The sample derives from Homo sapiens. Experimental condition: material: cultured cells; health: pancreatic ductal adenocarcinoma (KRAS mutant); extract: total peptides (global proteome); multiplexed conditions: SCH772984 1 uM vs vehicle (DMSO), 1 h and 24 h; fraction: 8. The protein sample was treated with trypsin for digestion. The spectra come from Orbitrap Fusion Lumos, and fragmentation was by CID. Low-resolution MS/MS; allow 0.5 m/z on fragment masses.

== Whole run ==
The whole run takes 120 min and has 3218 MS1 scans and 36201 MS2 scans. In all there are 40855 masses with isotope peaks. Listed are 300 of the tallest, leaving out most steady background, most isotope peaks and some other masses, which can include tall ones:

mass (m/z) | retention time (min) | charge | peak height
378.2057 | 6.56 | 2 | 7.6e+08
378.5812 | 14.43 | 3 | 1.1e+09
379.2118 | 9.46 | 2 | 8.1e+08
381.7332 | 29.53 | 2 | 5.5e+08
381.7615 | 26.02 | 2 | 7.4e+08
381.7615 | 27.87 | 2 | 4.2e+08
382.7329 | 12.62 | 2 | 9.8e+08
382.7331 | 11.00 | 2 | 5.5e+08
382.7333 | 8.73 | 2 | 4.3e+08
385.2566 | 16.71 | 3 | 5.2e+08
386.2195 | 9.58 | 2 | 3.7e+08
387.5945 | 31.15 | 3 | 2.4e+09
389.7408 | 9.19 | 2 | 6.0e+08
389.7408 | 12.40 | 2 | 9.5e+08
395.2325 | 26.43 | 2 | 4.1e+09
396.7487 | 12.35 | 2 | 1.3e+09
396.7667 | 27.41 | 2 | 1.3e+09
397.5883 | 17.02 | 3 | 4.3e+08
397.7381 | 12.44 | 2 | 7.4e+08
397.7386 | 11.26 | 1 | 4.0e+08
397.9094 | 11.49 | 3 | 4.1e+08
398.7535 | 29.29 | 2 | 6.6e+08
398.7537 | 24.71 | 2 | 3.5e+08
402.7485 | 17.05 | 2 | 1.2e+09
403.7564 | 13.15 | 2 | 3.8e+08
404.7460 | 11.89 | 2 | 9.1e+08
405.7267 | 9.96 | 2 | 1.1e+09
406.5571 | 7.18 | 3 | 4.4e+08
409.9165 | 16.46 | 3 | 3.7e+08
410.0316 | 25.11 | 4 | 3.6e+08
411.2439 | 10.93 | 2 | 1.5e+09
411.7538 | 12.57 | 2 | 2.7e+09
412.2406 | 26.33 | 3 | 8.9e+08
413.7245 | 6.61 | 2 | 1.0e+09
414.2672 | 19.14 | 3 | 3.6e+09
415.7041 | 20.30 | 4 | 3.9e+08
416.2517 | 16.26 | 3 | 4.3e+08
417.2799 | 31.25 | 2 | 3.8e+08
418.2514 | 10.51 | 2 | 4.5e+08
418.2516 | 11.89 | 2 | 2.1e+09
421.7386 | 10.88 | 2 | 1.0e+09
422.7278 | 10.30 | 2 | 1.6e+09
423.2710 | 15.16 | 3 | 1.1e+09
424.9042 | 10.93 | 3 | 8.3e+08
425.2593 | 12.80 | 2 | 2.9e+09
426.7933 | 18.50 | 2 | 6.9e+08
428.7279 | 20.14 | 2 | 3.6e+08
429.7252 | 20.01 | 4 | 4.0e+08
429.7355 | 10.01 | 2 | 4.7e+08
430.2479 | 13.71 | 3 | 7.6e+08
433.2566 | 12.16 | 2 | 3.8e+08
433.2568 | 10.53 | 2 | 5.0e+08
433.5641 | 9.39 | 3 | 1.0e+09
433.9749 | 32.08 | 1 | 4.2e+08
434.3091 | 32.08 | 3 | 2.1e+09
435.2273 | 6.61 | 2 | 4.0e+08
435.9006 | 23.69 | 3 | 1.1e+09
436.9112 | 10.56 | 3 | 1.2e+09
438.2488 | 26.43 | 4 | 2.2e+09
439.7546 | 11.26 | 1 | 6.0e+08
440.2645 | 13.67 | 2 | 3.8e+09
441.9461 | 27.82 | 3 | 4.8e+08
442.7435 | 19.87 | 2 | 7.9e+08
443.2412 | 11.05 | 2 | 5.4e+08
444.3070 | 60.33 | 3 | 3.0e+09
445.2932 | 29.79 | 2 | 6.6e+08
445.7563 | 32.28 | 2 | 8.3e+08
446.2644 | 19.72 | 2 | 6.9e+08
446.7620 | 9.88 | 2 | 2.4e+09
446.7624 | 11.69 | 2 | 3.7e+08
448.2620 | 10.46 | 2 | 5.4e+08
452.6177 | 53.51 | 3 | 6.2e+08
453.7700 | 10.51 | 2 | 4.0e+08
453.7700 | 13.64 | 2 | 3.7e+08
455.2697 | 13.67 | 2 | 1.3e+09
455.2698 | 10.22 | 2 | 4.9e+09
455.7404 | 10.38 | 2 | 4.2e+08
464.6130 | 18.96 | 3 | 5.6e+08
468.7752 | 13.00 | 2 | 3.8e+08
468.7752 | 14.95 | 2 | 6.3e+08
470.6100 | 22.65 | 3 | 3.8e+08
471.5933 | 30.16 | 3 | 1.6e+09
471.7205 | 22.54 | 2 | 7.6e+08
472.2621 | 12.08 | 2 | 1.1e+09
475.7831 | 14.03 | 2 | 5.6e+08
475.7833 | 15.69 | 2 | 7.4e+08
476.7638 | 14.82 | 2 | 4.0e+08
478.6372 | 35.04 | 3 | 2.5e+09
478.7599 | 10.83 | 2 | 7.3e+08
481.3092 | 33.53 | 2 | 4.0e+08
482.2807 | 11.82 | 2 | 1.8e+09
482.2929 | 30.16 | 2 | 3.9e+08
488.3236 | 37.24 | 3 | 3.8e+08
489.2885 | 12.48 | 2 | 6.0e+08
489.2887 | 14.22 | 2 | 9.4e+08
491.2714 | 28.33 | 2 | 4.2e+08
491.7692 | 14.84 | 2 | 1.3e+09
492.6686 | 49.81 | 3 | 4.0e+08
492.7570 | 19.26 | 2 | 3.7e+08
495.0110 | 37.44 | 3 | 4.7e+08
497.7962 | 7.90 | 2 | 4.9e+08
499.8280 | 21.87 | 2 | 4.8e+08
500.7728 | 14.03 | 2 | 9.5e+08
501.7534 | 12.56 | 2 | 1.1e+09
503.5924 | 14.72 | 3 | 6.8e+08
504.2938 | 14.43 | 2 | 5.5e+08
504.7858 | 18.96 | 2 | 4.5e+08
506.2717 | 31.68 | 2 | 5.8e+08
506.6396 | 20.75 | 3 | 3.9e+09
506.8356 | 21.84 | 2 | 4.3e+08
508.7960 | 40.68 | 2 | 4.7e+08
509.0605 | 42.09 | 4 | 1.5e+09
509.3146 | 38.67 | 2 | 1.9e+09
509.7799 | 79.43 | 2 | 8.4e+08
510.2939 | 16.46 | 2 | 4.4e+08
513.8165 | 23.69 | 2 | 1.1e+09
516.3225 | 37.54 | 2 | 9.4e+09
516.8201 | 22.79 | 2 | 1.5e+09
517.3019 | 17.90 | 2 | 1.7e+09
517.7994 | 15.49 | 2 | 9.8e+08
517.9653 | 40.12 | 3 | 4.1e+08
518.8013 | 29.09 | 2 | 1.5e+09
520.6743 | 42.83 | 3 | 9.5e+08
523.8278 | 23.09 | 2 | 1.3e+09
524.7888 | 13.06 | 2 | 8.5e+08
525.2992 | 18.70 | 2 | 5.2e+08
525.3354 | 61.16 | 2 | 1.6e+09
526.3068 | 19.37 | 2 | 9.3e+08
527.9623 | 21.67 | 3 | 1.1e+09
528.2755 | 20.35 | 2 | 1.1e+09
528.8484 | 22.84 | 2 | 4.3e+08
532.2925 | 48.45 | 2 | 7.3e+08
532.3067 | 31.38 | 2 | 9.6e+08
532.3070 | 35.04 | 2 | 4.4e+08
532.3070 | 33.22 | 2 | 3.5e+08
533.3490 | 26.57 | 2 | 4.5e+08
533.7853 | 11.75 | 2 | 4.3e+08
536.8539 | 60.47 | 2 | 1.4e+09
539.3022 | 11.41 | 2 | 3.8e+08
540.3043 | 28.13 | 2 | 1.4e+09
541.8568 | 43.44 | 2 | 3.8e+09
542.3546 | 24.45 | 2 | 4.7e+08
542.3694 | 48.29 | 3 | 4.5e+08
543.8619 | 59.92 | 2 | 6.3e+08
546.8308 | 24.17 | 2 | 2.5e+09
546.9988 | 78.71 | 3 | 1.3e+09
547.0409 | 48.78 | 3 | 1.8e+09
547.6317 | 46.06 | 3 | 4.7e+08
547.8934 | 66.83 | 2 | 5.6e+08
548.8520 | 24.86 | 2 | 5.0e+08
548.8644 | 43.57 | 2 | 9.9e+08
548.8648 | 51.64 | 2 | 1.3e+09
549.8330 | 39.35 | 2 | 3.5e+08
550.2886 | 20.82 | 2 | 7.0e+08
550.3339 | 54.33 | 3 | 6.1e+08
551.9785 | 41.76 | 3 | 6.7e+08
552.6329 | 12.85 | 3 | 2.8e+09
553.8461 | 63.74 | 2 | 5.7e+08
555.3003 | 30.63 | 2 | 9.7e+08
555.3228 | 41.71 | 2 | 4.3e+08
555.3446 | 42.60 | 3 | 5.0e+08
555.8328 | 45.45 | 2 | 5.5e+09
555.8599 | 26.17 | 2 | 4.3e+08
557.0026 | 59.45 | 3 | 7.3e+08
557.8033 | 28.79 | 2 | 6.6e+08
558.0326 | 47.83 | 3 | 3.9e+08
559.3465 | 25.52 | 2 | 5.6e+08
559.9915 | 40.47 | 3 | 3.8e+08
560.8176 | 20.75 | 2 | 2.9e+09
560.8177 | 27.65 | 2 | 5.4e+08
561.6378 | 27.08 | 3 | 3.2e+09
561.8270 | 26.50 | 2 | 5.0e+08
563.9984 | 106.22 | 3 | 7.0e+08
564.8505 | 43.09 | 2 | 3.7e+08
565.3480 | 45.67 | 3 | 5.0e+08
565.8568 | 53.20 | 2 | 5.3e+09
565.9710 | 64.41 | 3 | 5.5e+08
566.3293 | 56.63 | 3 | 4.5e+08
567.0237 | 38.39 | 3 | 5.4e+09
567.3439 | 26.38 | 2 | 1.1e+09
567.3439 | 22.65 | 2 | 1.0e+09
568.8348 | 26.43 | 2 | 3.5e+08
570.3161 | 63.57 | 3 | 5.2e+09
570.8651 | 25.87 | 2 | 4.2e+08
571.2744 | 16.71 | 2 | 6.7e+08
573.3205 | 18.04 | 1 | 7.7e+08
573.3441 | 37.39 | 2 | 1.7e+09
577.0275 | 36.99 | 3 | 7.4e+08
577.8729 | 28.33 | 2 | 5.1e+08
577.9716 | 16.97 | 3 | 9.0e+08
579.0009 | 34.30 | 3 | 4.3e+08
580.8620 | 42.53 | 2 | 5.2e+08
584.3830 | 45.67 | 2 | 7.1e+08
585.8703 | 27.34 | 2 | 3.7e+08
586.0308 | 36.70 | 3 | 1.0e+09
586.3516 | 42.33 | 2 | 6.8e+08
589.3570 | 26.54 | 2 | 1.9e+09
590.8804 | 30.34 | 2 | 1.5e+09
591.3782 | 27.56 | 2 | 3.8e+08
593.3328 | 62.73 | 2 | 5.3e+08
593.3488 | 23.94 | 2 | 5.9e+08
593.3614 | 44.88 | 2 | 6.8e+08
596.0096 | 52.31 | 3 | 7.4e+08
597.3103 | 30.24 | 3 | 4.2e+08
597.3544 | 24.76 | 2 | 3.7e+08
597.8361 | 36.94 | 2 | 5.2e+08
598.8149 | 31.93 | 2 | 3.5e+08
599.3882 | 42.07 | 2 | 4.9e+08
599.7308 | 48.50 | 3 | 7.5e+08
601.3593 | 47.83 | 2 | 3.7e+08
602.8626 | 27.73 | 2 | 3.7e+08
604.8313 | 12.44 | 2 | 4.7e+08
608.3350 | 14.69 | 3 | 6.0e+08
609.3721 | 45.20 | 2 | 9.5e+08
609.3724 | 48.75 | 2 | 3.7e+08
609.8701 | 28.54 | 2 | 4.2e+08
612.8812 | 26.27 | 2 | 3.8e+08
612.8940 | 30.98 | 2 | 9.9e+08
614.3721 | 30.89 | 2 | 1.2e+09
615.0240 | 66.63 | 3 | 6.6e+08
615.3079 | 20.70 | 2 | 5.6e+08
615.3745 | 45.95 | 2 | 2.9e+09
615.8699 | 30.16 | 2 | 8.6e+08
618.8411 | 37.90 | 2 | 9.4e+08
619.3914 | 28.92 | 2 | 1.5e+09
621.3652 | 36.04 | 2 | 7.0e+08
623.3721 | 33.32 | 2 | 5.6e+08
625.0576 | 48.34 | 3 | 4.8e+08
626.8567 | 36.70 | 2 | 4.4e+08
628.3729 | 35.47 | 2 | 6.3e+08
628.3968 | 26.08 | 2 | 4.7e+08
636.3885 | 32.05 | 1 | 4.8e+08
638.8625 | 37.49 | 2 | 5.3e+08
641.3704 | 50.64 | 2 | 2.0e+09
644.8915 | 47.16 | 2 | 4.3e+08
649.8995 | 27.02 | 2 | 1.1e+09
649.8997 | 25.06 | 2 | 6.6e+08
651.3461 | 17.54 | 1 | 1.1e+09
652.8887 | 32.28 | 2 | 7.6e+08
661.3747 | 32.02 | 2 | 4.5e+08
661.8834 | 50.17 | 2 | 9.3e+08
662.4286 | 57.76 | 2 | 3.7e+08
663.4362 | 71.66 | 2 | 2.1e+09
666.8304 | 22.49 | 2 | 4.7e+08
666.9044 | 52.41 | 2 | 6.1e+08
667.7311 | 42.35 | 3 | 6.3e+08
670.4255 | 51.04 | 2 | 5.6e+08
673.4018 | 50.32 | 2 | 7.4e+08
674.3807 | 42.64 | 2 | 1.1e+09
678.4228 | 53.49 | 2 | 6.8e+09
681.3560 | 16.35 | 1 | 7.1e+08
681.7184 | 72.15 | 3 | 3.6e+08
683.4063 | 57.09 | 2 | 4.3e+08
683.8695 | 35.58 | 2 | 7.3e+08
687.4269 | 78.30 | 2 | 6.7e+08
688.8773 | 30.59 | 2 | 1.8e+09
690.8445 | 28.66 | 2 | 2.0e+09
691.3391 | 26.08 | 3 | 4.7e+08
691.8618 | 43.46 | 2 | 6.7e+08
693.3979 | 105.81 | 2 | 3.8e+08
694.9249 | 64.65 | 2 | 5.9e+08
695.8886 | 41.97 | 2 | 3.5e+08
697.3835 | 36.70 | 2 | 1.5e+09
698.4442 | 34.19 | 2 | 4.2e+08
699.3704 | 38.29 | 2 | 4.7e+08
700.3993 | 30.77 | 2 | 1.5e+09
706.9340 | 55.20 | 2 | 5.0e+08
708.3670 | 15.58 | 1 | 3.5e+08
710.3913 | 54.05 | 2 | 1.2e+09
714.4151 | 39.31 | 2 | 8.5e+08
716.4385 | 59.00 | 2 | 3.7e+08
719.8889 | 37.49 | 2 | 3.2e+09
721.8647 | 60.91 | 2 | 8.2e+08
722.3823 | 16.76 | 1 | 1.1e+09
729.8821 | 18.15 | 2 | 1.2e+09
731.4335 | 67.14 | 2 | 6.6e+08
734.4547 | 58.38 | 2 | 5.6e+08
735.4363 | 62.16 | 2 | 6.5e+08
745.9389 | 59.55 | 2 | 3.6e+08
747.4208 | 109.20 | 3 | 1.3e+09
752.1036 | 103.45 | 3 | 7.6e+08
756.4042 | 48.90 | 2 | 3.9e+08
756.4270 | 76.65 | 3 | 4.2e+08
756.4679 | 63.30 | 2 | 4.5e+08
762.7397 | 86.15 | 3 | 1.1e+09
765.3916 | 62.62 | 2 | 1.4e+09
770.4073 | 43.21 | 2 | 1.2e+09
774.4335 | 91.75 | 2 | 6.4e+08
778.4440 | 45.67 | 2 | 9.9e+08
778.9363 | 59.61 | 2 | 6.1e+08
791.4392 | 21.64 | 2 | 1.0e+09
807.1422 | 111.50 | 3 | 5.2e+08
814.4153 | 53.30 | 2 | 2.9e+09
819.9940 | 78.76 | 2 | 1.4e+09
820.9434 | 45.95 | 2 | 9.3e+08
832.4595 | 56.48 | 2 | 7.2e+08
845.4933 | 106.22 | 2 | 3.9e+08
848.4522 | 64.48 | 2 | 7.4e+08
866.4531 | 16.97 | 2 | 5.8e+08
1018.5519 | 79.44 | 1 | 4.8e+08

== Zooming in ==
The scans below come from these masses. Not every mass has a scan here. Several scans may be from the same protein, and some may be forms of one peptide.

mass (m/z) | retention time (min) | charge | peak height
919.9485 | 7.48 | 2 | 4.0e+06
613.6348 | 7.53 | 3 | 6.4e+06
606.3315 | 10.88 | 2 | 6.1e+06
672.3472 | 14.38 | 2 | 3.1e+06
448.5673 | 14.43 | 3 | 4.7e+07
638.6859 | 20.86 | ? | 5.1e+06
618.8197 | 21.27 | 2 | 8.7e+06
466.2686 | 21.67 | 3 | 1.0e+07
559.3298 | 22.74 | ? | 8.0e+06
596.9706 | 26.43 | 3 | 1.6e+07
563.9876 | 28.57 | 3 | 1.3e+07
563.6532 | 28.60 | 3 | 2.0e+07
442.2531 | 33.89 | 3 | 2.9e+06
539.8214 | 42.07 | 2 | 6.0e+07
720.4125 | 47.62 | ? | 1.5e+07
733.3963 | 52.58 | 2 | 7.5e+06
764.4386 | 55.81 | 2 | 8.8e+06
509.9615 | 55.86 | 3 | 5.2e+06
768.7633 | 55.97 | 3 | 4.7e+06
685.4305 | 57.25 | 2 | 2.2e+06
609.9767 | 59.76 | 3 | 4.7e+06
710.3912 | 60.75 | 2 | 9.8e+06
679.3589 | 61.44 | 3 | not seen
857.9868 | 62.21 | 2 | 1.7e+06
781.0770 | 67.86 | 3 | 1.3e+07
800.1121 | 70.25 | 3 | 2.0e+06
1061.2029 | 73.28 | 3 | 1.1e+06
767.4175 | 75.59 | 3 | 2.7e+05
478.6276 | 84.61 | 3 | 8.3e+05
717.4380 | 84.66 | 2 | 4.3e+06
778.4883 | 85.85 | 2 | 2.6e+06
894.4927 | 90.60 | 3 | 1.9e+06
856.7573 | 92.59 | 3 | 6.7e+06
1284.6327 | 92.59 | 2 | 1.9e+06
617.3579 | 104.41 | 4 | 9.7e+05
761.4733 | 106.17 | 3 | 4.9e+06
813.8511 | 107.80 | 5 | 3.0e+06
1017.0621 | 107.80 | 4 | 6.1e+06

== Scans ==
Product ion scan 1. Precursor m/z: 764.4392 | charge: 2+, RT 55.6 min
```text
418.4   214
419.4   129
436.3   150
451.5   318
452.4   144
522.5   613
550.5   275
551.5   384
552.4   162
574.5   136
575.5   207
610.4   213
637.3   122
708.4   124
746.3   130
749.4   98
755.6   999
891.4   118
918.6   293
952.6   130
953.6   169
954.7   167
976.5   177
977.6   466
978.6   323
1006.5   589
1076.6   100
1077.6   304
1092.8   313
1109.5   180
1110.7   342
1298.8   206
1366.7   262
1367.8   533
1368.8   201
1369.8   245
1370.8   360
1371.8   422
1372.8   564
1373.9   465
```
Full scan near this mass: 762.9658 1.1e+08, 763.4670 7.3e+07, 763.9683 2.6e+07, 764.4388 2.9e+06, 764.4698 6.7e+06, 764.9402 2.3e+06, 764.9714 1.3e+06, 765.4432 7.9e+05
Fragment ions: y1 (451.5), y2 (522.5), y3 (637.3), y4 (708.4), y6 (918.6), y8 (1092.8), b1 (436.3), b3 (610.4), b6 (891.4), b7 (1006.5), b8 (1077.6), precursor-H2O^2+ (755.6)
Best match: (tmtpro)-MSSPLADAK(tmtpro)
Probability correct: 0.99

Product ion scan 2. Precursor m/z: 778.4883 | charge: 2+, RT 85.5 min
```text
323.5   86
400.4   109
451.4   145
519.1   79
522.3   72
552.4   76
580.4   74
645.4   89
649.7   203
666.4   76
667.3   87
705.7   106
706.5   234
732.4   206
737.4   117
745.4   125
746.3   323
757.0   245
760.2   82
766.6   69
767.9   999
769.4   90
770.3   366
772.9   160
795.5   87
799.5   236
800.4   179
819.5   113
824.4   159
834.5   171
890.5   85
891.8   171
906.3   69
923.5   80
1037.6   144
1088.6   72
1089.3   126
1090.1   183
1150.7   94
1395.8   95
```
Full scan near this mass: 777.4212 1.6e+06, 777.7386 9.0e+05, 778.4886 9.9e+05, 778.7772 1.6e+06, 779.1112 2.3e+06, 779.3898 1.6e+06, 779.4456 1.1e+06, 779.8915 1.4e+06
Fragment ions: y1 (451.4), y2 (522.3), y4 (732.4), y5 (819.5), y6 (890.5), y7 (1037.6), y8 (1150.7), b3 (666.4), b4 (737.4), b5 (824.4), b8-NH3 (1088.6), precursor-H2O^2+ (769.4), precursor-NH3^2+ (770.3)
Best match: (tmtpro)-TLFASPLAK(tmtpro)
Probability correct: 0.99

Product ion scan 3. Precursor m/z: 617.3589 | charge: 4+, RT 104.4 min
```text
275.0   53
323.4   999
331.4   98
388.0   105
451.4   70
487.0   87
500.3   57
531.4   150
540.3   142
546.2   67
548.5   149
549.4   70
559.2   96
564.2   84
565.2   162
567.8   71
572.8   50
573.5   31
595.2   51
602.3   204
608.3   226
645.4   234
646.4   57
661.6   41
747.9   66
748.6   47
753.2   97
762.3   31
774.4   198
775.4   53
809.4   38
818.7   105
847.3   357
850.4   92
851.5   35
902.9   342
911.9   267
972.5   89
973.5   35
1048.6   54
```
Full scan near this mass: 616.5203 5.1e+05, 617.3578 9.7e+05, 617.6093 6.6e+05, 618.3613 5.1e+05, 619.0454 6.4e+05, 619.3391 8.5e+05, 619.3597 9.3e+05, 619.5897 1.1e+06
Fragment ions: y1 (451.4), y2 (548.5), y3 (645.4), y3^2+ (323.4), y8^2+ (572.8), y12^2+ (747.9), b3 (564.2), b4^2+ (331.4), b7 (972.5), b7^2+ (487.0), b14^2+ (818.7), b16^2+ (911.9), y2-NH3 (531.4), b3-H2O (546.2), b13-H2O^2+ (753.2), b14-H2O^2+ (809.4), y4^2+ or b5^2+ (388.0), y4 or b5 (774.4), y14^2+ or b15^2+ (847.3), y2 isotope (549.4), y3 isotope (646.4), b7 isotope (973.5)
Best match: (tmtpro)-DSGPLPTPPGVSLLGEPPK(tmtpro)
Probability correct: 0.99

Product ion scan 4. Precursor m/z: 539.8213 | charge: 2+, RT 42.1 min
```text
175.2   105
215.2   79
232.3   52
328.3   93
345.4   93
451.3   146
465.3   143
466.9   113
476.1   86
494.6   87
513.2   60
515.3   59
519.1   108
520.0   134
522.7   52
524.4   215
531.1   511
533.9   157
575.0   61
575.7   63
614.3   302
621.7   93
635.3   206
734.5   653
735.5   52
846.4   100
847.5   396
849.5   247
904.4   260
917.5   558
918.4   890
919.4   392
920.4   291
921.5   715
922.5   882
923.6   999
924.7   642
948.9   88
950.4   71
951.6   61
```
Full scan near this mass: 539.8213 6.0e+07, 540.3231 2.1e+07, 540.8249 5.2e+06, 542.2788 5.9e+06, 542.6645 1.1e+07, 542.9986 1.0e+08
Fragment ions: y1 (175.2), y2 (232.3), y3 (345.4), y6 (614.3), b1 (465.3), b3 (635.3), b4 (734.5), b5 (847.5), b6 (904.4), y2-NH3 (215.2), y3-NH3 (328.3), precursor-H2O^2+ (531.1), b4 isotope (735.5)
Best match: (tmtpro)-C(cam)GLVIGR
Probability correct: 0.99

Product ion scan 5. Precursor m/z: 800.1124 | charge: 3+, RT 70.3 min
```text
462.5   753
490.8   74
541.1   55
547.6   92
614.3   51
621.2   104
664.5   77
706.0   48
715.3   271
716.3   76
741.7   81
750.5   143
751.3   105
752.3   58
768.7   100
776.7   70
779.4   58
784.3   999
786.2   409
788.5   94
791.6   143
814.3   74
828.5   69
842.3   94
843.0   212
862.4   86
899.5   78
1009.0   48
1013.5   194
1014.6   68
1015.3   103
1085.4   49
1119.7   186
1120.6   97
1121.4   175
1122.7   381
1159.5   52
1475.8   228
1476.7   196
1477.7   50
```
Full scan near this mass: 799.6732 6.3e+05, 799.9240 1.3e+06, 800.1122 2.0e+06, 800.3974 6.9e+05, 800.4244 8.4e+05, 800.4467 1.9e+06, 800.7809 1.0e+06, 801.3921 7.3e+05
Fragment ions: y6 (715.3), y7 (828.5), y8 (899.5), y14 (1475.8), b3^2+ (462.5), b4^2+ (490.8), b5^2+ (547.6), b6^2+ (621.2), b7^2+ (664.5), b9^2+ (750.5), b10^2+ (786.2), b2-NH3 (791.6), b8-H2O^2+ (706.0), b9-H2O^2+ (741.7), y6 isotope (716.3), y14 isotope (1476.7)
Best match: (tmtpro)-K(tmtpro)AN(deam)GIFSTAALPENAER
Probability correct: 0.98

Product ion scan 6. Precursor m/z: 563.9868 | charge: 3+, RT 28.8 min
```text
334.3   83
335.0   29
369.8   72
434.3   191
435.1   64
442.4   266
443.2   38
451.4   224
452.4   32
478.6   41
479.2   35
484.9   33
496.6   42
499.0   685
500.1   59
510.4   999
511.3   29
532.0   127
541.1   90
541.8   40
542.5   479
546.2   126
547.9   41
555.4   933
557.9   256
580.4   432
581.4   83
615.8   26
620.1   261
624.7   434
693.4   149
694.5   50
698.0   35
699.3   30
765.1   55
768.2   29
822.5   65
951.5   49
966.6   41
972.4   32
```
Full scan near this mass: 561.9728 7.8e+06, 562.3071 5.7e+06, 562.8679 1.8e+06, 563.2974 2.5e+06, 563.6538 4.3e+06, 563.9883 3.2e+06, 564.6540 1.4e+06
Fragment ions: y1 (451.4), y2 (580.4), y3 (693.4), y4 (822.5), y5 (951.5), y8^2+ (624.7), b1 (442.4), b3^2+ (334.3), b4^2+ (369.8), b6^2+ (499.0), b7^2+ (555.4), b8^2+ (620.1), b7-H2O^2+ (546.2), b5^2+ or y1-NH3 (434.3), precursor-H2O^3+ (557.9), b1 isotope (443.2), y1 isotope (452.4), y2 isotope (581.4), y3 isotope (694.5)
Best match: (tmtpro)-HPQAEEIEK(tmtpro) as its M+1 isotope
Probability correct: 0.99

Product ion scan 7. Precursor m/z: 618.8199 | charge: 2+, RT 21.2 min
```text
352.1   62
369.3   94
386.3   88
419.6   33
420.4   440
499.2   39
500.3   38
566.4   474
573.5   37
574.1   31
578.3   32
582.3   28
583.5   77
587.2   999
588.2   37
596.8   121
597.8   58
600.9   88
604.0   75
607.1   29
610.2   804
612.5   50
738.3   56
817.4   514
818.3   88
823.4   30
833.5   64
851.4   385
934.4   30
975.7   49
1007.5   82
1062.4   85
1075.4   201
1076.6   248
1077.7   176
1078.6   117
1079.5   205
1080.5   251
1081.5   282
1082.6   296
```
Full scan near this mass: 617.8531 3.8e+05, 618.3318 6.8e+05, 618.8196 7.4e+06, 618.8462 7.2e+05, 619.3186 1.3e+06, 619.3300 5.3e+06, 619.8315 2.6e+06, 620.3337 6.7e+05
Fragment ions: y3 (386.3), y4 (499.2), y7 (817.4), b1 (420.4), b4 (738.3), b5 (851.4), b7 (1062.4), y3-NH3 (369.3), y5-H2O (582.3), b5-H2O (833.5), a5 (823.4), precursor-H2O^2+ (610.2), y7 isotope (818.3)
Best match: (tmtpro)-DC(cam)GTLPNR
Probability correct: 0.95

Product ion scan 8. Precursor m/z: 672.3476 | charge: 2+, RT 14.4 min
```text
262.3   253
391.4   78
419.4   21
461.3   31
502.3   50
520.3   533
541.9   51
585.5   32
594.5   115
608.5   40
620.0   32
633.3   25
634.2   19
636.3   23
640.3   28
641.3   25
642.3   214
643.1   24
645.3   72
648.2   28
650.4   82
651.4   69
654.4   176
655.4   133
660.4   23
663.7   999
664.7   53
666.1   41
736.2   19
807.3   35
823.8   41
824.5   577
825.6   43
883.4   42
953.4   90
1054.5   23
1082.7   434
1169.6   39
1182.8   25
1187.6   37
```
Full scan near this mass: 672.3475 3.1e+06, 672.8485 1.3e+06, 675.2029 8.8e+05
Fragment ions: y2 (262.3), y3 (391.4), y4 (520.3), y7 (883.4), b1 (461.3), b2 (608.5), b4 (824.5), b5 (953.4), b6 (1082.7), b7 (1169.6), y4-H2O (502.3), precursor-H2O^2+ (663.7), b4 isotope (825.6)
Best match: (tmtpro)-RFTDEESR
Probability correct: 0.99

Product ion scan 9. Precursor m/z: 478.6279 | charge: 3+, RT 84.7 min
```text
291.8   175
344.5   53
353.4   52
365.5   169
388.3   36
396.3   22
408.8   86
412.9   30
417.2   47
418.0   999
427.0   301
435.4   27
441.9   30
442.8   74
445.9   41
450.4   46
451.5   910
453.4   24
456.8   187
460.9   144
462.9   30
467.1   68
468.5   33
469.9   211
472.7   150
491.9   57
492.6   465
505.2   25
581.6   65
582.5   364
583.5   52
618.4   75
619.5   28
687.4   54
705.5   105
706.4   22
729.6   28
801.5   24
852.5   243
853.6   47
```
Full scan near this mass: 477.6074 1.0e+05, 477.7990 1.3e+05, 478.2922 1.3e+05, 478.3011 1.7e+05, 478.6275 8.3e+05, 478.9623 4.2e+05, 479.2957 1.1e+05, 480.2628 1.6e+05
Fragment ions: y1 (451.5), y2 (582.5), y2^2+ (291.8), y3 (729.6), y3^2+ (365.5), y4^2+ (408.8), b3 (618.4), b4 (705.5), b4^2+ (353.4), b5 (852.5), b5^2+ (427.0), b6^2+ (492.6), b5-H2O^2+ (418.0), precursor-H2O^3+ (472.7), y2 isotope (583.5), b3 isotope (619.5), b4 isotope (706.4), b5 isotope (853.6)
Best match: (tmtpro)-VTISFMK(tmtpro)
Probability correct: 0.98

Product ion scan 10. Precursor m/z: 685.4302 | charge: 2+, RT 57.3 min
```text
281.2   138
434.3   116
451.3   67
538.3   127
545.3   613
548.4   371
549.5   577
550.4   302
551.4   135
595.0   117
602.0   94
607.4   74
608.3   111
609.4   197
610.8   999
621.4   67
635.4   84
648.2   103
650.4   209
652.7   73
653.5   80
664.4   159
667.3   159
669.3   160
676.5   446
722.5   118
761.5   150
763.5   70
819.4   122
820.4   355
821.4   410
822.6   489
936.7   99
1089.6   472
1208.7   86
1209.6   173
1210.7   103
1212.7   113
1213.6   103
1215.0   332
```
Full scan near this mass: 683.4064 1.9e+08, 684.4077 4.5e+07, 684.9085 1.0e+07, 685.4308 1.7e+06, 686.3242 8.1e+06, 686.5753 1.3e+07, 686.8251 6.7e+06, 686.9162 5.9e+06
Fragment ions: y1 (451.3), y2 (538.3), y3 (609.4), y4 (722.5), y6 (936.7), b1 (434.3), b4 (761.5), precursor-H2O^2+ (676.5)
Best match: (tmtpro)-ELTLASK(tmtpro)
Probability correct: 0.90

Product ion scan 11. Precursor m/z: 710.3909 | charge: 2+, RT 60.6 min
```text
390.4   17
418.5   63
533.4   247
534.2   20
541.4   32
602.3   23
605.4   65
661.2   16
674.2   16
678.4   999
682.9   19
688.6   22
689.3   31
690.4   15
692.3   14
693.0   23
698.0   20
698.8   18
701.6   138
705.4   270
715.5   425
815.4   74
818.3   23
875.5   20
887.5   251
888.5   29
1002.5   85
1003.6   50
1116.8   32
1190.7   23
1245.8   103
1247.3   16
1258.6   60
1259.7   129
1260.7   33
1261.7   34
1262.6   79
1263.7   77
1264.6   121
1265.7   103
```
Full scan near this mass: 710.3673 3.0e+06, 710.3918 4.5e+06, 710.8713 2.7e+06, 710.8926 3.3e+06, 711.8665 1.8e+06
Fragment ions: y5 (602.3), y6 (715.5), y8 (887.5), y9 (1002.5), b1 (418.5), b2 (533.4), b4 (705.4), b6 (875.5), b7 (1003.6), b8 (1116.8), b9 (1245.8), a1 (390.4), precursor-H2O^2+ (701.6), y8 isotope (888.5)
Best match: (tmtpro)-LDGDLGQIER
Probability correct: 0.99

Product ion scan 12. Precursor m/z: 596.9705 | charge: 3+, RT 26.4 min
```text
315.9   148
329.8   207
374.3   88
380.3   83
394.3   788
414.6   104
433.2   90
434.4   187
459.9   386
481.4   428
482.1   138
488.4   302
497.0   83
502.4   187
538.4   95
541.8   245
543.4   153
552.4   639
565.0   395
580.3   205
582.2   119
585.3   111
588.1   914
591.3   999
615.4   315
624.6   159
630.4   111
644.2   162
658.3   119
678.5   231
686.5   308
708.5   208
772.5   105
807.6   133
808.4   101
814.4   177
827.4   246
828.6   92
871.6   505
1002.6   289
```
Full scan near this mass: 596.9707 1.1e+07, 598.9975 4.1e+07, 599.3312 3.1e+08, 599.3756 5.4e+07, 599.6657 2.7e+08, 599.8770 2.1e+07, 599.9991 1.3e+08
Fragment ions: y3 (374.3), y4 (502.4), y5 (615.4), y6 (686.5), y8 (871.6), y9 (1002.6), y12^2+ (678.5), b1 (434.4), b3^2+ (329.8), b4^2+ (394.3), b5^2+ (459.9), b6^2+ (488.4), b7^2+ (552.4), b8^2+ (588.1), b10^2+ (708.5), b11^2+ (772.5), b7-H2O^2+ (543.4), a3 (630.4), precursor-H2O^3+ (591.3)
Best match: (tmtpro)-ESHEMGQALQQAR
Probability correct: 0.99

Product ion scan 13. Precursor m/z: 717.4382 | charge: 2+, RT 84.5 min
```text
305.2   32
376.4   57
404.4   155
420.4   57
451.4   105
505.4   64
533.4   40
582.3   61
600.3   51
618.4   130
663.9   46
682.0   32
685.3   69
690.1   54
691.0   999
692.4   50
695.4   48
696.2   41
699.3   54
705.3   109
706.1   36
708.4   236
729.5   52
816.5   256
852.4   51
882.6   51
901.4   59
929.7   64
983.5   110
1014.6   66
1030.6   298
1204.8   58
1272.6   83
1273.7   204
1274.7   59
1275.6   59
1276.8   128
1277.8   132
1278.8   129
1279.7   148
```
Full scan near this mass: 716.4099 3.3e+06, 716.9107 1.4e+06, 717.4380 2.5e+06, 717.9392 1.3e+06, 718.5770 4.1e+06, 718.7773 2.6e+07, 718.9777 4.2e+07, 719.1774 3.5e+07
Same neutral mass as scan 9, at another charge and at about the same time. Recurring here: that scan's b3, b4, b5, y1, y2 and y3.
Fragment ions: y1 (451.4), y2 (582.3), y3 (729.5), y4 (816.5), y5 (929.7), y6 (1030.6), b1 (404.4), b2 (505.4), b3 (618.4), b4 (705.3), b5 (852.4), b6 (983.5), b3-H2O (600.3), a1 (376.4), precursor-H2O^2+ (708.4), b4 isotope (706.1)
Best match: (tmtpro)-VTISFMK(tmtpro)
Probability correct: 0.99

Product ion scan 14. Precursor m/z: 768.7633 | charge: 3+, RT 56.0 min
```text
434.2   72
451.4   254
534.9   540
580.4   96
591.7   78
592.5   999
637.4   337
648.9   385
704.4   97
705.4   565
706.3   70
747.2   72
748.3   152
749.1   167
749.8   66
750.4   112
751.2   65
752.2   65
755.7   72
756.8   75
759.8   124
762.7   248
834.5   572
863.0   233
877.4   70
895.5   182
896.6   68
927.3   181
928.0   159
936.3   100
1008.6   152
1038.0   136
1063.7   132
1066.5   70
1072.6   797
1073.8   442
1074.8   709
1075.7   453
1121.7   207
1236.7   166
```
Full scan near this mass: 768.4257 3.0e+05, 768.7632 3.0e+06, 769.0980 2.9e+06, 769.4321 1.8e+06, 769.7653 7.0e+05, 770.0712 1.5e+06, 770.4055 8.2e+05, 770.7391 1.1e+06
Fragment ions: y1 (451.4), y2 (580.4), y3 (637.4), y5 (895.5), y6 (1008.6), y7 (1121.7), y8 (1236.7), y11^2+ (936.3), b1 (434.2), b4^2+ (534.9), b5^2+ (592.5), b6^2+ (648.9), b7^2+ (705.4), b9^2+ (834.5), b10^2+ (863.0), y5-H2O (877.4), y11-H2O^2+ or b11^2+ (927.3), y5 isotope (896.6)
Best match: (tmtpro)-EK(tmtpro)SDDILEEGEK(tmtpro)
Probability correct: 0.99

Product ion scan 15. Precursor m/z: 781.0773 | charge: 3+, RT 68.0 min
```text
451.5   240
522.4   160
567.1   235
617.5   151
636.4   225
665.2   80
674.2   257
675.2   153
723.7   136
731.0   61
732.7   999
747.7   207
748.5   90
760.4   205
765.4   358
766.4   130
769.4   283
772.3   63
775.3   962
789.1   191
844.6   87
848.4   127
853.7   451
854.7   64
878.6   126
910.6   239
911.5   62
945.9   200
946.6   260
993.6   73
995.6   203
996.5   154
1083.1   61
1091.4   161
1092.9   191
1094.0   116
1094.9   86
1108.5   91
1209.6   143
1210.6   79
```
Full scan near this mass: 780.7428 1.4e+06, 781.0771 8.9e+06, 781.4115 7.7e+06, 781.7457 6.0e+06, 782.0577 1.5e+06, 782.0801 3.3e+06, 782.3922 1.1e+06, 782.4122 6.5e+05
Fragment ions: y1 (451.5), y2 (522.4), y3 (636.4), y4 (765.4), y5 (878.6), y6 (993.6), y7 (1108.5), y8 (1209.6), y9^2+ (674.2), y10^2+ (747.7), b5 (848.4), b6 (995.6), b7^2+ (567.1), b8^2+ (617.5), b10^2+ (732.7), b11^2+ (789.1), b12^2+ (853.7), b13^2+ (910.6), b12-H2O^2+ (844.6), precursor-H2O^3+ (775.3), y4 isotope (766.4), b6 isotope (996.5), y8 isotope (1210.6)
Best match: (tmtpro)-EETALFHTDDIENAK(tmtpro)
Probability correct: 0.99

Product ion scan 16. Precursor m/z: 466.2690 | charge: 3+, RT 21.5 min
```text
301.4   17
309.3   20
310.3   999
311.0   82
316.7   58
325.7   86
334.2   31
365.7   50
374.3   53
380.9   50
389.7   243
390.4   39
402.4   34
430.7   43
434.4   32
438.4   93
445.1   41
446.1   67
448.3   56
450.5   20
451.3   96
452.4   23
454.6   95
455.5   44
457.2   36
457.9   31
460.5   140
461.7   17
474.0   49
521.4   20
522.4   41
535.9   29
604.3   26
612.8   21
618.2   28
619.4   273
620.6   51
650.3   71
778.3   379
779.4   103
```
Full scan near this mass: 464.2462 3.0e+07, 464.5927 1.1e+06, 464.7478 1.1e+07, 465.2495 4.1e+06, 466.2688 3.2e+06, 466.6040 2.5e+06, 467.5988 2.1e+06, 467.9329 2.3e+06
Fragment ions: y1 (451.3), y2 (522.4), y3 (619.4), y3^2+ (310.3), y4^2+ (374.3), b2 (521.4), b3 (650.3), b3^2+ (325.7), b4 (778.3), b4^2+ (389.7), b5^2+ (438.4), precursor-H2O^3+ (460.5), y1 isotope (452.4), y3 isotope (620.6), b4 isotope (779.4)
Best match: (tmtpro)-ESEQPAK(tmtpro)
Probability correct: 0.99

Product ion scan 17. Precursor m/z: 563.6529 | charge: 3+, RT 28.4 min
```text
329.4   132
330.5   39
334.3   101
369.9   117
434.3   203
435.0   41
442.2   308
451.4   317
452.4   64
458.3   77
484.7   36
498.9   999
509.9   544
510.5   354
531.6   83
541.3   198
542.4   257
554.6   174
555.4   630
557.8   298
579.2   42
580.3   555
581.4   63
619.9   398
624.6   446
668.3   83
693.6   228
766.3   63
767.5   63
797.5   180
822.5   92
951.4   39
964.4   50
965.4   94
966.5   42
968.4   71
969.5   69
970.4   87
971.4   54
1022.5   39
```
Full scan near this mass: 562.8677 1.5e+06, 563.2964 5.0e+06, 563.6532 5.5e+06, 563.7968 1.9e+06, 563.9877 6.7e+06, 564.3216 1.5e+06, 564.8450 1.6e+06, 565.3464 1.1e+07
Fragment ions: y1 (451.4), y2 (580.3), y3 (693.6), y4 (822.5), y5 (951.4), y6 (1022.5), y8^2+ (624.6), b1 (442.2), b3^2+ (334.3), b4^2+ (369.9), b6^2+ (498.9), b7^2+ (555.4), b8^2+ (619.9), b5^2+ or y1-NH3 (434.3), precursor-H2O^3+ (557.8), y1 isotope (452.4), y2 isotope (581.4)
Best match: (tmtpro)-HPQAEEIEK(tmtpro)
Probability correct: 0.99

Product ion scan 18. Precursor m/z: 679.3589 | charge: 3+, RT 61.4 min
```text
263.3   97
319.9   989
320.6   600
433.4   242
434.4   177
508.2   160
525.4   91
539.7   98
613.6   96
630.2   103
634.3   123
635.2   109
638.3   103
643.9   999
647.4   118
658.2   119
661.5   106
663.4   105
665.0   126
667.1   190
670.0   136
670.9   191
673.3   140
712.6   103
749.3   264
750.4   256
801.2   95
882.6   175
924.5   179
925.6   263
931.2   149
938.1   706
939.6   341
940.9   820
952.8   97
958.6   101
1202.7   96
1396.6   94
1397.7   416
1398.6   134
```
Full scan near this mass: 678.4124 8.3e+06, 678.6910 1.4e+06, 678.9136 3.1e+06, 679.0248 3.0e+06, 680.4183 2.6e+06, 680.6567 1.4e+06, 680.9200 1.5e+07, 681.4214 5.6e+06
Fragment ions: no assignments
Best match: no reliable match

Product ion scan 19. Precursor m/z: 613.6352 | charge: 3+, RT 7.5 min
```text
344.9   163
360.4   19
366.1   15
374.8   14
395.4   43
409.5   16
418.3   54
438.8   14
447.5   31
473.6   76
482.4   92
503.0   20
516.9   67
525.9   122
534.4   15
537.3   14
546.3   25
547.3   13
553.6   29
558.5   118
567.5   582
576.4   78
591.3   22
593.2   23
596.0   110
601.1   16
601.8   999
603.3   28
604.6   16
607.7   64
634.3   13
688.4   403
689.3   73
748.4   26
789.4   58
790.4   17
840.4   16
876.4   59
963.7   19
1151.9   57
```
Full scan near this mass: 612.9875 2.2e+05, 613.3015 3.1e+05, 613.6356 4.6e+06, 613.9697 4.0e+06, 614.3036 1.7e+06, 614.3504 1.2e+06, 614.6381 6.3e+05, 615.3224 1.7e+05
Fragment ions: y6 (591.3), y7 (688.4), y7^2+ (344.9), y8 (789.4), y8^2+ (395.4), y9 (876.4), y11^2+ (546.3), y12^2+ (603.3), b4 (748.4), b6^2+ (482.4), b7^2+ (525.9), b8^2+ (576.4), b7-H2O^2+ (516.9), b8-H2O^2+ (567.5), precursor-H2O^3+ (607.7), y7 isotope (689.3), y8 isotope (790.4)
Best match: (tmtpro)-QNSNSQSTPGSSGQR
Probability correct: 0.99

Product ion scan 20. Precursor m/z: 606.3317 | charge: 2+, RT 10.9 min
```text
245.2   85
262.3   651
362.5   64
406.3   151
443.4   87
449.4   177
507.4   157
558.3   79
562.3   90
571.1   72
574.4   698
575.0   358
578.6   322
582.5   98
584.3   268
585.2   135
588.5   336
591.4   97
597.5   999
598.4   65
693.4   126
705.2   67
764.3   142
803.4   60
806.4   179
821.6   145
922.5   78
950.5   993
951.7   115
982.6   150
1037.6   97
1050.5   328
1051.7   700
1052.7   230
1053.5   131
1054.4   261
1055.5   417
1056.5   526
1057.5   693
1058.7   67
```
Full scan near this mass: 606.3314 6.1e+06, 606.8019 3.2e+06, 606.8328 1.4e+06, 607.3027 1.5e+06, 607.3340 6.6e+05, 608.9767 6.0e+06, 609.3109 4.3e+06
Fragment ions: y2 (262.3), y6 (705.2), y7 (806.4), b1 (406.3), b2 (507.4), b4 (693.4), b5 (821.6), b6 (950.5), b7 (1037.6), y2-NH3 (245.2), b3-H2O (588.5), b5-H2O (803.4), a3 (578.6), a6 (922.5), precursor-H2O^2+ (597.5), b6 isotope (951.7)
Best match: (tmtpro)-TTVSQESR
Probability correct: 0.99

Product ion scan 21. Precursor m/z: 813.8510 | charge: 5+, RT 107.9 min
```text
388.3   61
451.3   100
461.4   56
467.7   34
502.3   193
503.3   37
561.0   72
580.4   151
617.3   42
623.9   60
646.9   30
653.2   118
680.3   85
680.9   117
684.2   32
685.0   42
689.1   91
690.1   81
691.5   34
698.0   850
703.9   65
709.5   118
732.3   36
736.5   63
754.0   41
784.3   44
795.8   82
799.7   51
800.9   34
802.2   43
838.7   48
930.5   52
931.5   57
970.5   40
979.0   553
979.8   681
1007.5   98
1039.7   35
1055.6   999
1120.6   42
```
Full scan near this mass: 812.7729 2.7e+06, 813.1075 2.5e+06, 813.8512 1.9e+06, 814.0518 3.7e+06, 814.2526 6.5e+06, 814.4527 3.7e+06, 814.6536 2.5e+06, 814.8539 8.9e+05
Fragment ions: y1 (451.3), y2 (580.4), y3 (709.5), y14^2+ (930.5), y15^2+ (979.0), b2 (461.4), y3-H2O (691.5)
Best match: (tmtpro)-GVPIIFADELDDSK(tmtpro)PPPSSSMPLILQEEK(tmtpro)
Probability correct: 0.90

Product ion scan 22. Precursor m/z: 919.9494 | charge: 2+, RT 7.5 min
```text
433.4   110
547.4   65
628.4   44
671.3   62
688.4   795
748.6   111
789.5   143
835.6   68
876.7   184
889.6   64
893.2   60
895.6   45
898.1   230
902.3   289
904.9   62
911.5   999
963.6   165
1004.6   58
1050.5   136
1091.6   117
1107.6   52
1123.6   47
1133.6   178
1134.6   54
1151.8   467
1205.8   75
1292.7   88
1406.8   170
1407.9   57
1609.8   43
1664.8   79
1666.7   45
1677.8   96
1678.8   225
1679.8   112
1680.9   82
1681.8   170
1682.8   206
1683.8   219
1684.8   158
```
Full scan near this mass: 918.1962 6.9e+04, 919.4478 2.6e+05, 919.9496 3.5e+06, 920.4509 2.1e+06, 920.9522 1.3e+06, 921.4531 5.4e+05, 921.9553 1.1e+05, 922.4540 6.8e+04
The same neutral mass as scan 19, at another charge and at about the same time. Recurring here: scan 19's b4, y7, y8 and y9.
Fragment ions: y7 (688.4), y8 (789.5), y9 (876.7), y10 (1004.6), y11 (1091.6), y12 (1205.8), y13 (1292.7), y14 (1406.8), b1 (433.4), b2 (547.4), b4 (748.6), b5 (835.6), b6 (963.6), b7 (1050.5), b8 (1151.8), b14 (1664.8), y7-NH3 (671.3), b8-H2O (1133.6), a8 (1123.6), y14 isotope (1407.9)
Best match: (tmtpro)-QNSNSQSTPGSSGQR
Probability correct: 0.99

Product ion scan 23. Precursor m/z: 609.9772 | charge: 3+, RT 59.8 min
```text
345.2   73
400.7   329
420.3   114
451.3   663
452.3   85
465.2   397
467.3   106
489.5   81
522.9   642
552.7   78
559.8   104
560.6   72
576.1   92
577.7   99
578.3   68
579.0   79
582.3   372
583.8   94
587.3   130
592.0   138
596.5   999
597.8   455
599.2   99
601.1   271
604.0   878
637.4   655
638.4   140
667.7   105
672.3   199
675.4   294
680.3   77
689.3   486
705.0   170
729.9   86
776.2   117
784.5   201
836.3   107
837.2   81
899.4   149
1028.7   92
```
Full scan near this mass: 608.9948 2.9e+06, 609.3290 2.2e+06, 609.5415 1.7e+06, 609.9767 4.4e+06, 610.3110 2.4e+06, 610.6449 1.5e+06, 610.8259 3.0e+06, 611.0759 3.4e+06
Fragment ions: y1 (451.3), y2 (637.4), y3 (784.5), y4 (899.4), y6^2+ (579.0), y8^2+ (705.0), b1 (420.3), b3 (672.3), b4^2+ (400.7), b5^2+ (465.2), b6^2+ (522.9), b7^2+ (596.5), b8^2+ (689.3), b7-H2O^2+ (587.3), b8-H2O^2+ (680.3), precursor-H2O^3+ (604.0), y1 isotope (452.3), y2 isotope (638.4)
Best match: (tmtpro)-N(deam)DHQEDFWK(tmtpro)
Probability correct: 0.98

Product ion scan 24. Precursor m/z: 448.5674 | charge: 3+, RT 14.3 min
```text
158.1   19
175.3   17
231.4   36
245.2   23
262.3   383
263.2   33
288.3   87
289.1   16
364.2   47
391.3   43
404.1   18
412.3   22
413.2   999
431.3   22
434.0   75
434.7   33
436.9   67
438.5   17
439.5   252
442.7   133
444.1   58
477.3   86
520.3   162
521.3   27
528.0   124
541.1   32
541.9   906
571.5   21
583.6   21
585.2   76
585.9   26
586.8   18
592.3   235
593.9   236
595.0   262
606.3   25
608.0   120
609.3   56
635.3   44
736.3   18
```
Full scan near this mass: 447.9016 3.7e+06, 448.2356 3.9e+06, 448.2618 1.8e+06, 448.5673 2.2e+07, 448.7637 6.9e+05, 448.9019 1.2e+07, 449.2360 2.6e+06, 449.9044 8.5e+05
Same neutral mass as scan 8, at another charge and at about the same time. Recurring here: scan 8's y2, y3 and y4.
Fragment ions: y2 (262.3), y3 (391.3), y4 (520.3), y5 (635.3), y6 (736.3), b4^2+ (413.2), b5^2+ (477.3), b6^2+ (541.9), y2-NH3 (245.2), y4 isotope (521.3)
Best match: (tmtpro)-RFTDEESR
Probability correct: 0.99

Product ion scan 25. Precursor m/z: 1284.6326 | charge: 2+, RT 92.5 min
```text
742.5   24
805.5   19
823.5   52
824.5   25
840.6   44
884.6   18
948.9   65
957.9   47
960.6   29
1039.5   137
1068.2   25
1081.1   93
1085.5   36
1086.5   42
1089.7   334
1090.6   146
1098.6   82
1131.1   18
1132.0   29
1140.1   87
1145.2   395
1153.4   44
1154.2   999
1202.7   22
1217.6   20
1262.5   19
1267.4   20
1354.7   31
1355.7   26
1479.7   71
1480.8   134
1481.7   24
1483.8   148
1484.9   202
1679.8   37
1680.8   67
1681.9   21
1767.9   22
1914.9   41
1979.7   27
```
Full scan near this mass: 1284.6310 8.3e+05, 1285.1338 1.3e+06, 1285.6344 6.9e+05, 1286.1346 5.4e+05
Fragment ions: y9 (1085.5), y13 (1479.7), y19^2+ (1068.2), b6 (960.6), b7 (1089.7), b10 (1354.7), b11 (1483.8), b11^2+ (742.5), b13 (1679.8), b13^2+ (840.6), b7 isotope (1090.6), b10 isotope (1355.7)
Best match: (tmtpro)-ERPGSEEPPAEPVSFYTQPF
Probability correct: 0.90

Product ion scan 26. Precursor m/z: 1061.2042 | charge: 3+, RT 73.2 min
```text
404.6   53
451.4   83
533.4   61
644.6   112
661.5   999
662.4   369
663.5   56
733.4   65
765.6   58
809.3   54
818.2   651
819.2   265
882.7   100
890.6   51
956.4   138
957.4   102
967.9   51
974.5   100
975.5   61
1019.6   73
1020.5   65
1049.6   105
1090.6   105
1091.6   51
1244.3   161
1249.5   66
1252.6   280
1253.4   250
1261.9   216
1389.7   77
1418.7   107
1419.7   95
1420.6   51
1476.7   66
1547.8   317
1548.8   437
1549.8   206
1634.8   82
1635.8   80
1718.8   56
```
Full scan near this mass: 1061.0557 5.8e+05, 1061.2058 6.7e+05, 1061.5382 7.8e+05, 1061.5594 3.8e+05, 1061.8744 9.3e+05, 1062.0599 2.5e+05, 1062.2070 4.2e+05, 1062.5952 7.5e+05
Fragment ions: y1 (451.4), y3 (661.5), y13 (1634.8), y13^2+ (818.2), y14^2+ (882.7), y16^2+ (967.9), b6 (890.6), b7 (1019.6), b8 (1090.6), b12 (1418.7), b13 (1547.8), b13-H2O^2+ (765.6), y3 isotope (662.4), b8 isotope (1091.6), b12 isotope (1419.7), y13 isotope (1635.8)
Best match: (tmtpro)-DAAQEAEAGTGLEPGSNSGQC(cam)SVPLK(tmtpro)
Probability correct: 0.90

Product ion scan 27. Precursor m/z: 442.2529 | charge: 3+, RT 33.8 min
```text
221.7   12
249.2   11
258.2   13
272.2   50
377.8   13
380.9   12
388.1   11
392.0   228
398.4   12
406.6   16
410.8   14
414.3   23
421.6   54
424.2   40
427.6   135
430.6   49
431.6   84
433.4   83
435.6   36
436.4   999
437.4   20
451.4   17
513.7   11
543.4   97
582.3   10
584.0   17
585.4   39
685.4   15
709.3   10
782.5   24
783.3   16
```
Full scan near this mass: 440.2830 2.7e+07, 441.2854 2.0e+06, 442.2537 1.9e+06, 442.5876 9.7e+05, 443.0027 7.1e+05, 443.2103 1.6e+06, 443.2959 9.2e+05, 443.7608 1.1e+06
Fragment ions: y7 (782.5), y7^2+ (392.0), b2 (543.4), b2^2+ (272.2), y8-H2O^2+ (433.4), a1 (414.3), precursor-H2O^3+ (436.4)
Best match: (tmtpro)-HTPGGPWIR
Probability correct: 0.30

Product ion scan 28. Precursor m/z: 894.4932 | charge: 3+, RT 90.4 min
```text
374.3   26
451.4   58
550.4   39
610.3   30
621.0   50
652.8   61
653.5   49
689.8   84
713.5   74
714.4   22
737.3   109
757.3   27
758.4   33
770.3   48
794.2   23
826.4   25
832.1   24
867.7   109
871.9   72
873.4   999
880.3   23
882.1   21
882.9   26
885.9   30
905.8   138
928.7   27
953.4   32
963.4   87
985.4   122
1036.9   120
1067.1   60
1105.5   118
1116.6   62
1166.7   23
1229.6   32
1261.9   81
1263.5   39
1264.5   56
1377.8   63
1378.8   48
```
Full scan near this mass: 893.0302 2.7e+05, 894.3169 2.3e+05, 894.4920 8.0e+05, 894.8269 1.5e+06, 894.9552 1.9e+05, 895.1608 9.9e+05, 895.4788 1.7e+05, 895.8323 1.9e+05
Fragment ions: y1 (451.4), y2 (550.4), y3 (713.5), y4 (826.4), y7 (1166.7), y10 (1377.8), y10^2+ (689.8), y11^2+ (905.8), y12^2+ (963.4), y13^2+ (1036.9), y14^2+ (1105.5), y14^3+ (737.3), b3 (374.3), b5 (610.3), b6 (757.3), b8^2+ (652.8), b11^2+ (758.4), b14^2+ (928.7), b15^2+ (985.4), y3 isotope (714.4), y10 isotope (1378.8)
Best match: (ac)-M(ox)LAVHFDK(tmtpro)PGGPENLYVK(tmtpro)
Probability correct: 0.99

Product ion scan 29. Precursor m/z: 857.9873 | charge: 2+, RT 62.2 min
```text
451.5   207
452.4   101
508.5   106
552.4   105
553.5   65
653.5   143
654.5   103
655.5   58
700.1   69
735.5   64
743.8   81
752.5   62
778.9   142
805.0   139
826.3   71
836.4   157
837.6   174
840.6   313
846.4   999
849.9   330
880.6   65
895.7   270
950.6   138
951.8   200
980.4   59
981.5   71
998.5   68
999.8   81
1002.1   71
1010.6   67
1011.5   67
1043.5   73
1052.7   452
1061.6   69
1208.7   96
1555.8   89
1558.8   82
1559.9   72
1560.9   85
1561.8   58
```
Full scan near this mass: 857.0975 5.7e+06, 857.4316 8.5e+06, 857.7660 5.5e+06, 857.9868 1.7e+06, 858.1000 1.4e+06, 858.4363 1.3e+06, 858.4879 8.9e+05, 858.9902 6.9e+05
Fragment ions: y1 (451.5), y2 (508.5), y4 (735.5), y5 (836.4), b6 (980.4), y9-H2O^2+ (653.5)
Best match: (tmtpro)-SNEMITNLGK(tmtpro)
Probability correct: 0.90

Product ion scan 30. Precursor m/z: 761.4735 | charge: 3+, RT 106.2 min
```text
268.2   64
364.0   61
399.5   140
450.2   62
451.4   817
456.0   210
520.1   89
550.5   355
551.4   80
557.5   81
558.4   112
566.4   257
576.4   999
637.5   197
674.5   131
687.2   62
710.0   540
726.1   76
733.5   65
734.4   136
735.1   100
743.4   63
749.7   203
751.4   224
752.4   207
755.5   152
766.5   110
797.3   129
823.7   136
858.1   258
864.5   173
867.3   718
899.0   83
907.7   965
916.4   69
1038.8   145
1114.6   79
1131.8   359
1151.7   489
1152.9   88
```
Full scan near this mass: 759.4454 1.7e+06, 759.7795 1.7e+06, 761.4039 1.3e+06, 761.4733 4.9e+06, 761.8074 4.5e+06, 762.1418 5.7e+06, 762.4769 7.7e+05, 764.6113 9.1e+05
Fragment ions: y1 (451.4), y2 (550.5), y3 (637.5), y5 (864.5), y8 (1131.8), y8^2+ (566.4), y10^2+ (687.2), y11^2+ (743.4), b3 (558.4), b5^2+ (364.0), b6^2+ (399.5), b7^2+ (456.0), b8 (1038.8), b8^2+ (520.1), b9 (1151.7), b9^2+ (576.4), b11^2+ (674.5), b12^2+ (710.0), b13^2+ (766.5), b14^2+ (823.7), b15^2+ (867.3), b16^2+ (916.4), y4-H2O (733.5), y8-H2O^2+ (557.5), b15-H2O^2+ (858.1), b16-H2O^2+ (907.7), y4-NH3 or y11-H2O^2+ (734.4), y2 isotope (551.4), b9 isotope (1152.9)
Best match: (tmtpro)-PVGPAALQLPVALNSVK(tmtpro)
Probability correct: 0.99

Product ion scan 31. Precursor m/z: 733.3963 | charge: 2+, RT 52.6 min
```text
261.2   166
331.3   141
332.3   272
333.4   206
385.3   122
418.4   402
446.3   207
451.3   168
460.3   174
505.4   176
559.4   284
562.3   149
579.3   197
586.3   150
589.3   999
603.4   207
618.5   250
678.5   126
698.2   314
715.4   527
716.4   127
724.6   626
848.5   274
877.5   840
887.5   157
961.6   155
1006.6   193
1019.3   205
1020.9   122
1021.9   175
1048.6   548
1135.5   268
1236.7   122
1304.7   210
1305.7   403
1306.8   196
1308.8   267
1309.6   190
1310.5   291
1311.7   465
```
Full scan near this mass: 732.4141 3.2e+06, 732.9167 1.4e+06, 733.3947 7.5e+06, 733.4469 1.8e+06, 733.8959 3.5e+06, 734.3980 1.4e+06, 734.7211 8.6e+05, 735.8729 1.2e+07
Fragment ions: y3 (331.3), y4 (460.3), y5 (589.3), y9 (961.6), y10 (1048.6), b1 (418.4), b2 (505.4), b3 (562.3), b6 (877.5), b7 (1006.6), b8 (1135.5), y8-NH3 (887.5), precursor-H2O^2+ (724.6)
Best match: (tmtpro)-LSGSLDEEVGR
Probability correct: 0.99

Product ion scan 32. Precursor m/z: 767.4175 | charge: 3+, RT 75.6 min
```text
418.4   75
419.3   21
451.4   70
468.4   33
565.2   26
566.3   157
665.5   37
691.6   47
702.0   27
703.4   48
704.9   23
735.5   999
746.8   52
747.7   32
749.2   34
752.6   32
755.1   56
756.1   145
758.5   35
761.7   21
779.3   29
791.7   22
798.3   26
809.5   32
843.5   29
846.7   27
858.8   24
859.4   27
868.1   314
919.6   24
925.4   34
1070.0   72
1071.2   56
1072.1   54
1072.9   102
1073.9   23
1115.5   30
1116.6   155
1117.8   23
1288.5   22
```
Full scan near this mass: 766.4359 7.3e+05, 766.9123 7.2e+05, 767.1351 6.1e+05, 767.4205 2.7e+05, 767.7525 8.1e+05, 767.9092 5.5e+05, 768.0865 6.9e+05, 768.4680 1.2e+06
Fragment ions: y1 (451.4), y2 (566.3), y3 (665.5), y10^2+ (691.6), b4 (791.7), b5 (919.6), b13^2+ (868.1)
Best match: (tmtpro)-M(ox)ILIQDGSQNTNVDK(tmtpro)
Probability correct: 0.99

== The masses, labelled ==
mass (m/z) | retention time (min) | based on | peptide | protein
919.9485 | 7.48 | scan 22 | (tmtpro)-QNSNSQSTPGSSGQR | POM121 (or a close relative)
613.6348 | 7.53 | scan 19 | (tmtpro)-QNSNSQSTPGSSGQR | POM121 (or a close relative)
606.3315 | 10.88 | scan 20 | (tmtpro)-TTVSQESR | SPAG5
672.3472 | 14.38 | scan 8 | (tmtpro)-RFTDEESR | BCLAF1
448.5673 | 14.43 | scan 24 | (tmtpro)-RFTDEESR | BCLAF1
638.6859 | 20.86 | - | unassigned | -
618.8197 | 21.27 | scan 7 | (tmtpro)-DC(cam)GTLPNR | POM121
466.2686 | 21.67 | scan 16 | (tmtpro)-ESEQPAK(tmtpro) | NUP153
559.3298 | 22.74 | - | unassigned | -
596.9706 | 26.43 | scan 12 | (tmtpro)-ESHEMGQALQQAR | SPAG5
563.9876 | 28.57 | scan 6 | (tmtpro)-HPQAEEIEK(tmtpro) as its M+1 isotope | EVPL
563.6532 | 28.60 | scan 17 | (tmtpro)-HPQAEEIEK(tmtpro) | EVPL
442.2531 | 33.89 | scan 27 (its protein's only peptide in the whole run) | (tmtpro)-HTPGGPWIR (only a guess) | GMPPA, if the peptide is right (rests on one peptide)
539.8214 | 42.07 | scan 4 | (tmtpro)-C(cam)GLVIGR | KHSRP
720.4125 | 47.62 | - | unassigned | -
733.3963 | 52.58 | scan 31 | (tmtpro)-LSGSLDEEVGR | EVPL
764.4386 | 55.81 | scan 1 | (tmtpro)-MSSPLADAK(tmtpro) | NUP153
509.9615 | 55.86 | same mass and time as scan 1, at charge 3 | (tmtpro)-MSSPLADAK(tmtpro) | NUP153
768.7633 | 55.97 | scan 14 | (tmtpro)-EK(tmtpro)SDDILEEGEK(tmtpro) | TRMT1L
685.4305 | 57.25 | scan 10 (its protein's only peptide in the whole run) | (tmtpro)-ELTLASK(tmtpro) | PCF11 (rests on one peptide)
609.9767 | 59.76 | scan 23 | (tmtpro)-N(deam)DHQEDFWK(tmtpro) | RNPEP
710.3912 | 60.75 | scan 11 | (tmtpro)-LDGDLGQIER | EVPL
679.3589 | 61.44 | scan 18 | unassigned | -
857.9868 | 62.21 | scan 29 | (tmtpro)-SNEMITNLGK(tmtpro) | TRMT1L
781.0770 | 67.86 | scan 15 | (tmtpro)-EETALFHTDDIENAK(tmtpro) | PTPN14
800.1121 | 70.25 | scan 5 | (tmtpro)-K(tmtpro)AN(deam)GIFSTAALPENAER | PTPN14
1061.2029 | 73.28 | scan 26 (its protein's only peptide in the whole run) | (tmtpro)-DAAQEAEAGTGLEPGSNSGQC(cam)SVPLK(tmtpro) | APTX (rests on one peptide)
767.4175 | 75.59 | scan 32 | (tmtpro)-M(ox)ILIQDGSQNTNVDK(tmtpro) | KHSRP
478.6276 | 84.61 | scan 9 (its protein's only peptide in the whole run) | (tmtpro)-VTISFMK(tmtpro) | PPP5C (rests on one peptide)
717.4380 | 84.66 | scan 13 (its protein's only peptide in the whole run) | (tmtpro)-VTISFMK(tmtpro) | PPP5C (rests on one peptide)
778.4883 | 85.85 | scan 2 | (tmtpro)-TLFASPLAK(tmtpro) | POM121
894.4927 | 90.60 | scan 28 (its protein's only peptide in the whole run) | (ac)-M(ox)LAVHFDK(tmtpro)PGGPENLYVK(tmtpro) | TP53I3 (rests on one peptide)
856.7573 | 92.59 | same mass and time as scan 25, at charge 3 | (tmtpro)-ERPGSEEPPAEPVSFYTQPF | RNPEP
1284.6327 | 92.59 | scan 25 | (tmtpro)-ERPGSEEPPAEPVSFYTQPF | RNPEP
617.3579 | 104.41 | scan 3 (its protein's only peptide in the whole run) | (tmtpro)-DSGPLPTPPGVSLLGEPPK(tmtpro) | RAVER1 (rests on one peptide)
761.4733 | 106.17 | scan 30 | (tmtpro)-PVGPAALQLPVALNSVK(tmtpro) | EVPL
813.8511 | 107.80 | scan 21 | (tmtpro)-GVPIIFADELDDSK(tmtpro)PPPSSSMPLILQEEK(tmtpro) | DAG1
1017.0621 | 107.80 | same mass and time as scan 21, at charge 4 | (tmtpro)-GVPIIFADELDDSK(tmtpro)PPPSSSMPLILQEEK(tmtpro) | DAG1

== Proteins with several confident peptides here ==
- Scans 1 and 16: 2 peptides of Nuclear pore complex protein Nup153 (NUP153, P49790). These scans cover residues 318-326 and 1162-1168 of its 1475 residues.
- Scans 2, 7, 19 and 22: 3 peptides of Nuclear envelope pore membrane protein POM 121 (POM121, Q96HA1). These scans cover residues 104-112, 216-223 and 490-504 of its 1249 residues. 1 of the peptides could also come from a close relative.
- Scans 4 and 32: 2 peptides of Far upstream element-binding protein 2 (KHSRP, Q92945). These scans cover residues 267-281 and 436-442 of its 711 residues.
- Scans 5 and 15: 2 peptides of Tyrosine-protein phosphatase non-receptor type 14 (PTPN14, Q15678). These scans cover residues 275-289 and 920-936 of its 1187 residues.
- Scans 6, 11, 17, 30 and 31: 4 peptides of Envoplakin (EVPL, Q92817). These scans cover residues 109-117, 534-543, 598-614 and 1391-1401 of its 2033 residues.
- Scans 12 and 20: 2 peptides of Sperm-associated antigen 5 (SPAG5, Q96R06). These scans cover residues 489-501 and 530-537 of its 1193 residues.
- Scans 14 and 29: 2 peptides of tRNA (guanine(27)-N(2))-dimethyltransferase (TRMT1L, Q7Z2T5). These scans cover residues 335-346 and 612-621 of its 733 residues.
- Scans 23 and 25: 2 peptides of Aminopeptidase B (RNPEP, Q9H4A4). These scans cover residues 96-115 and 582-590 of its 650 residues.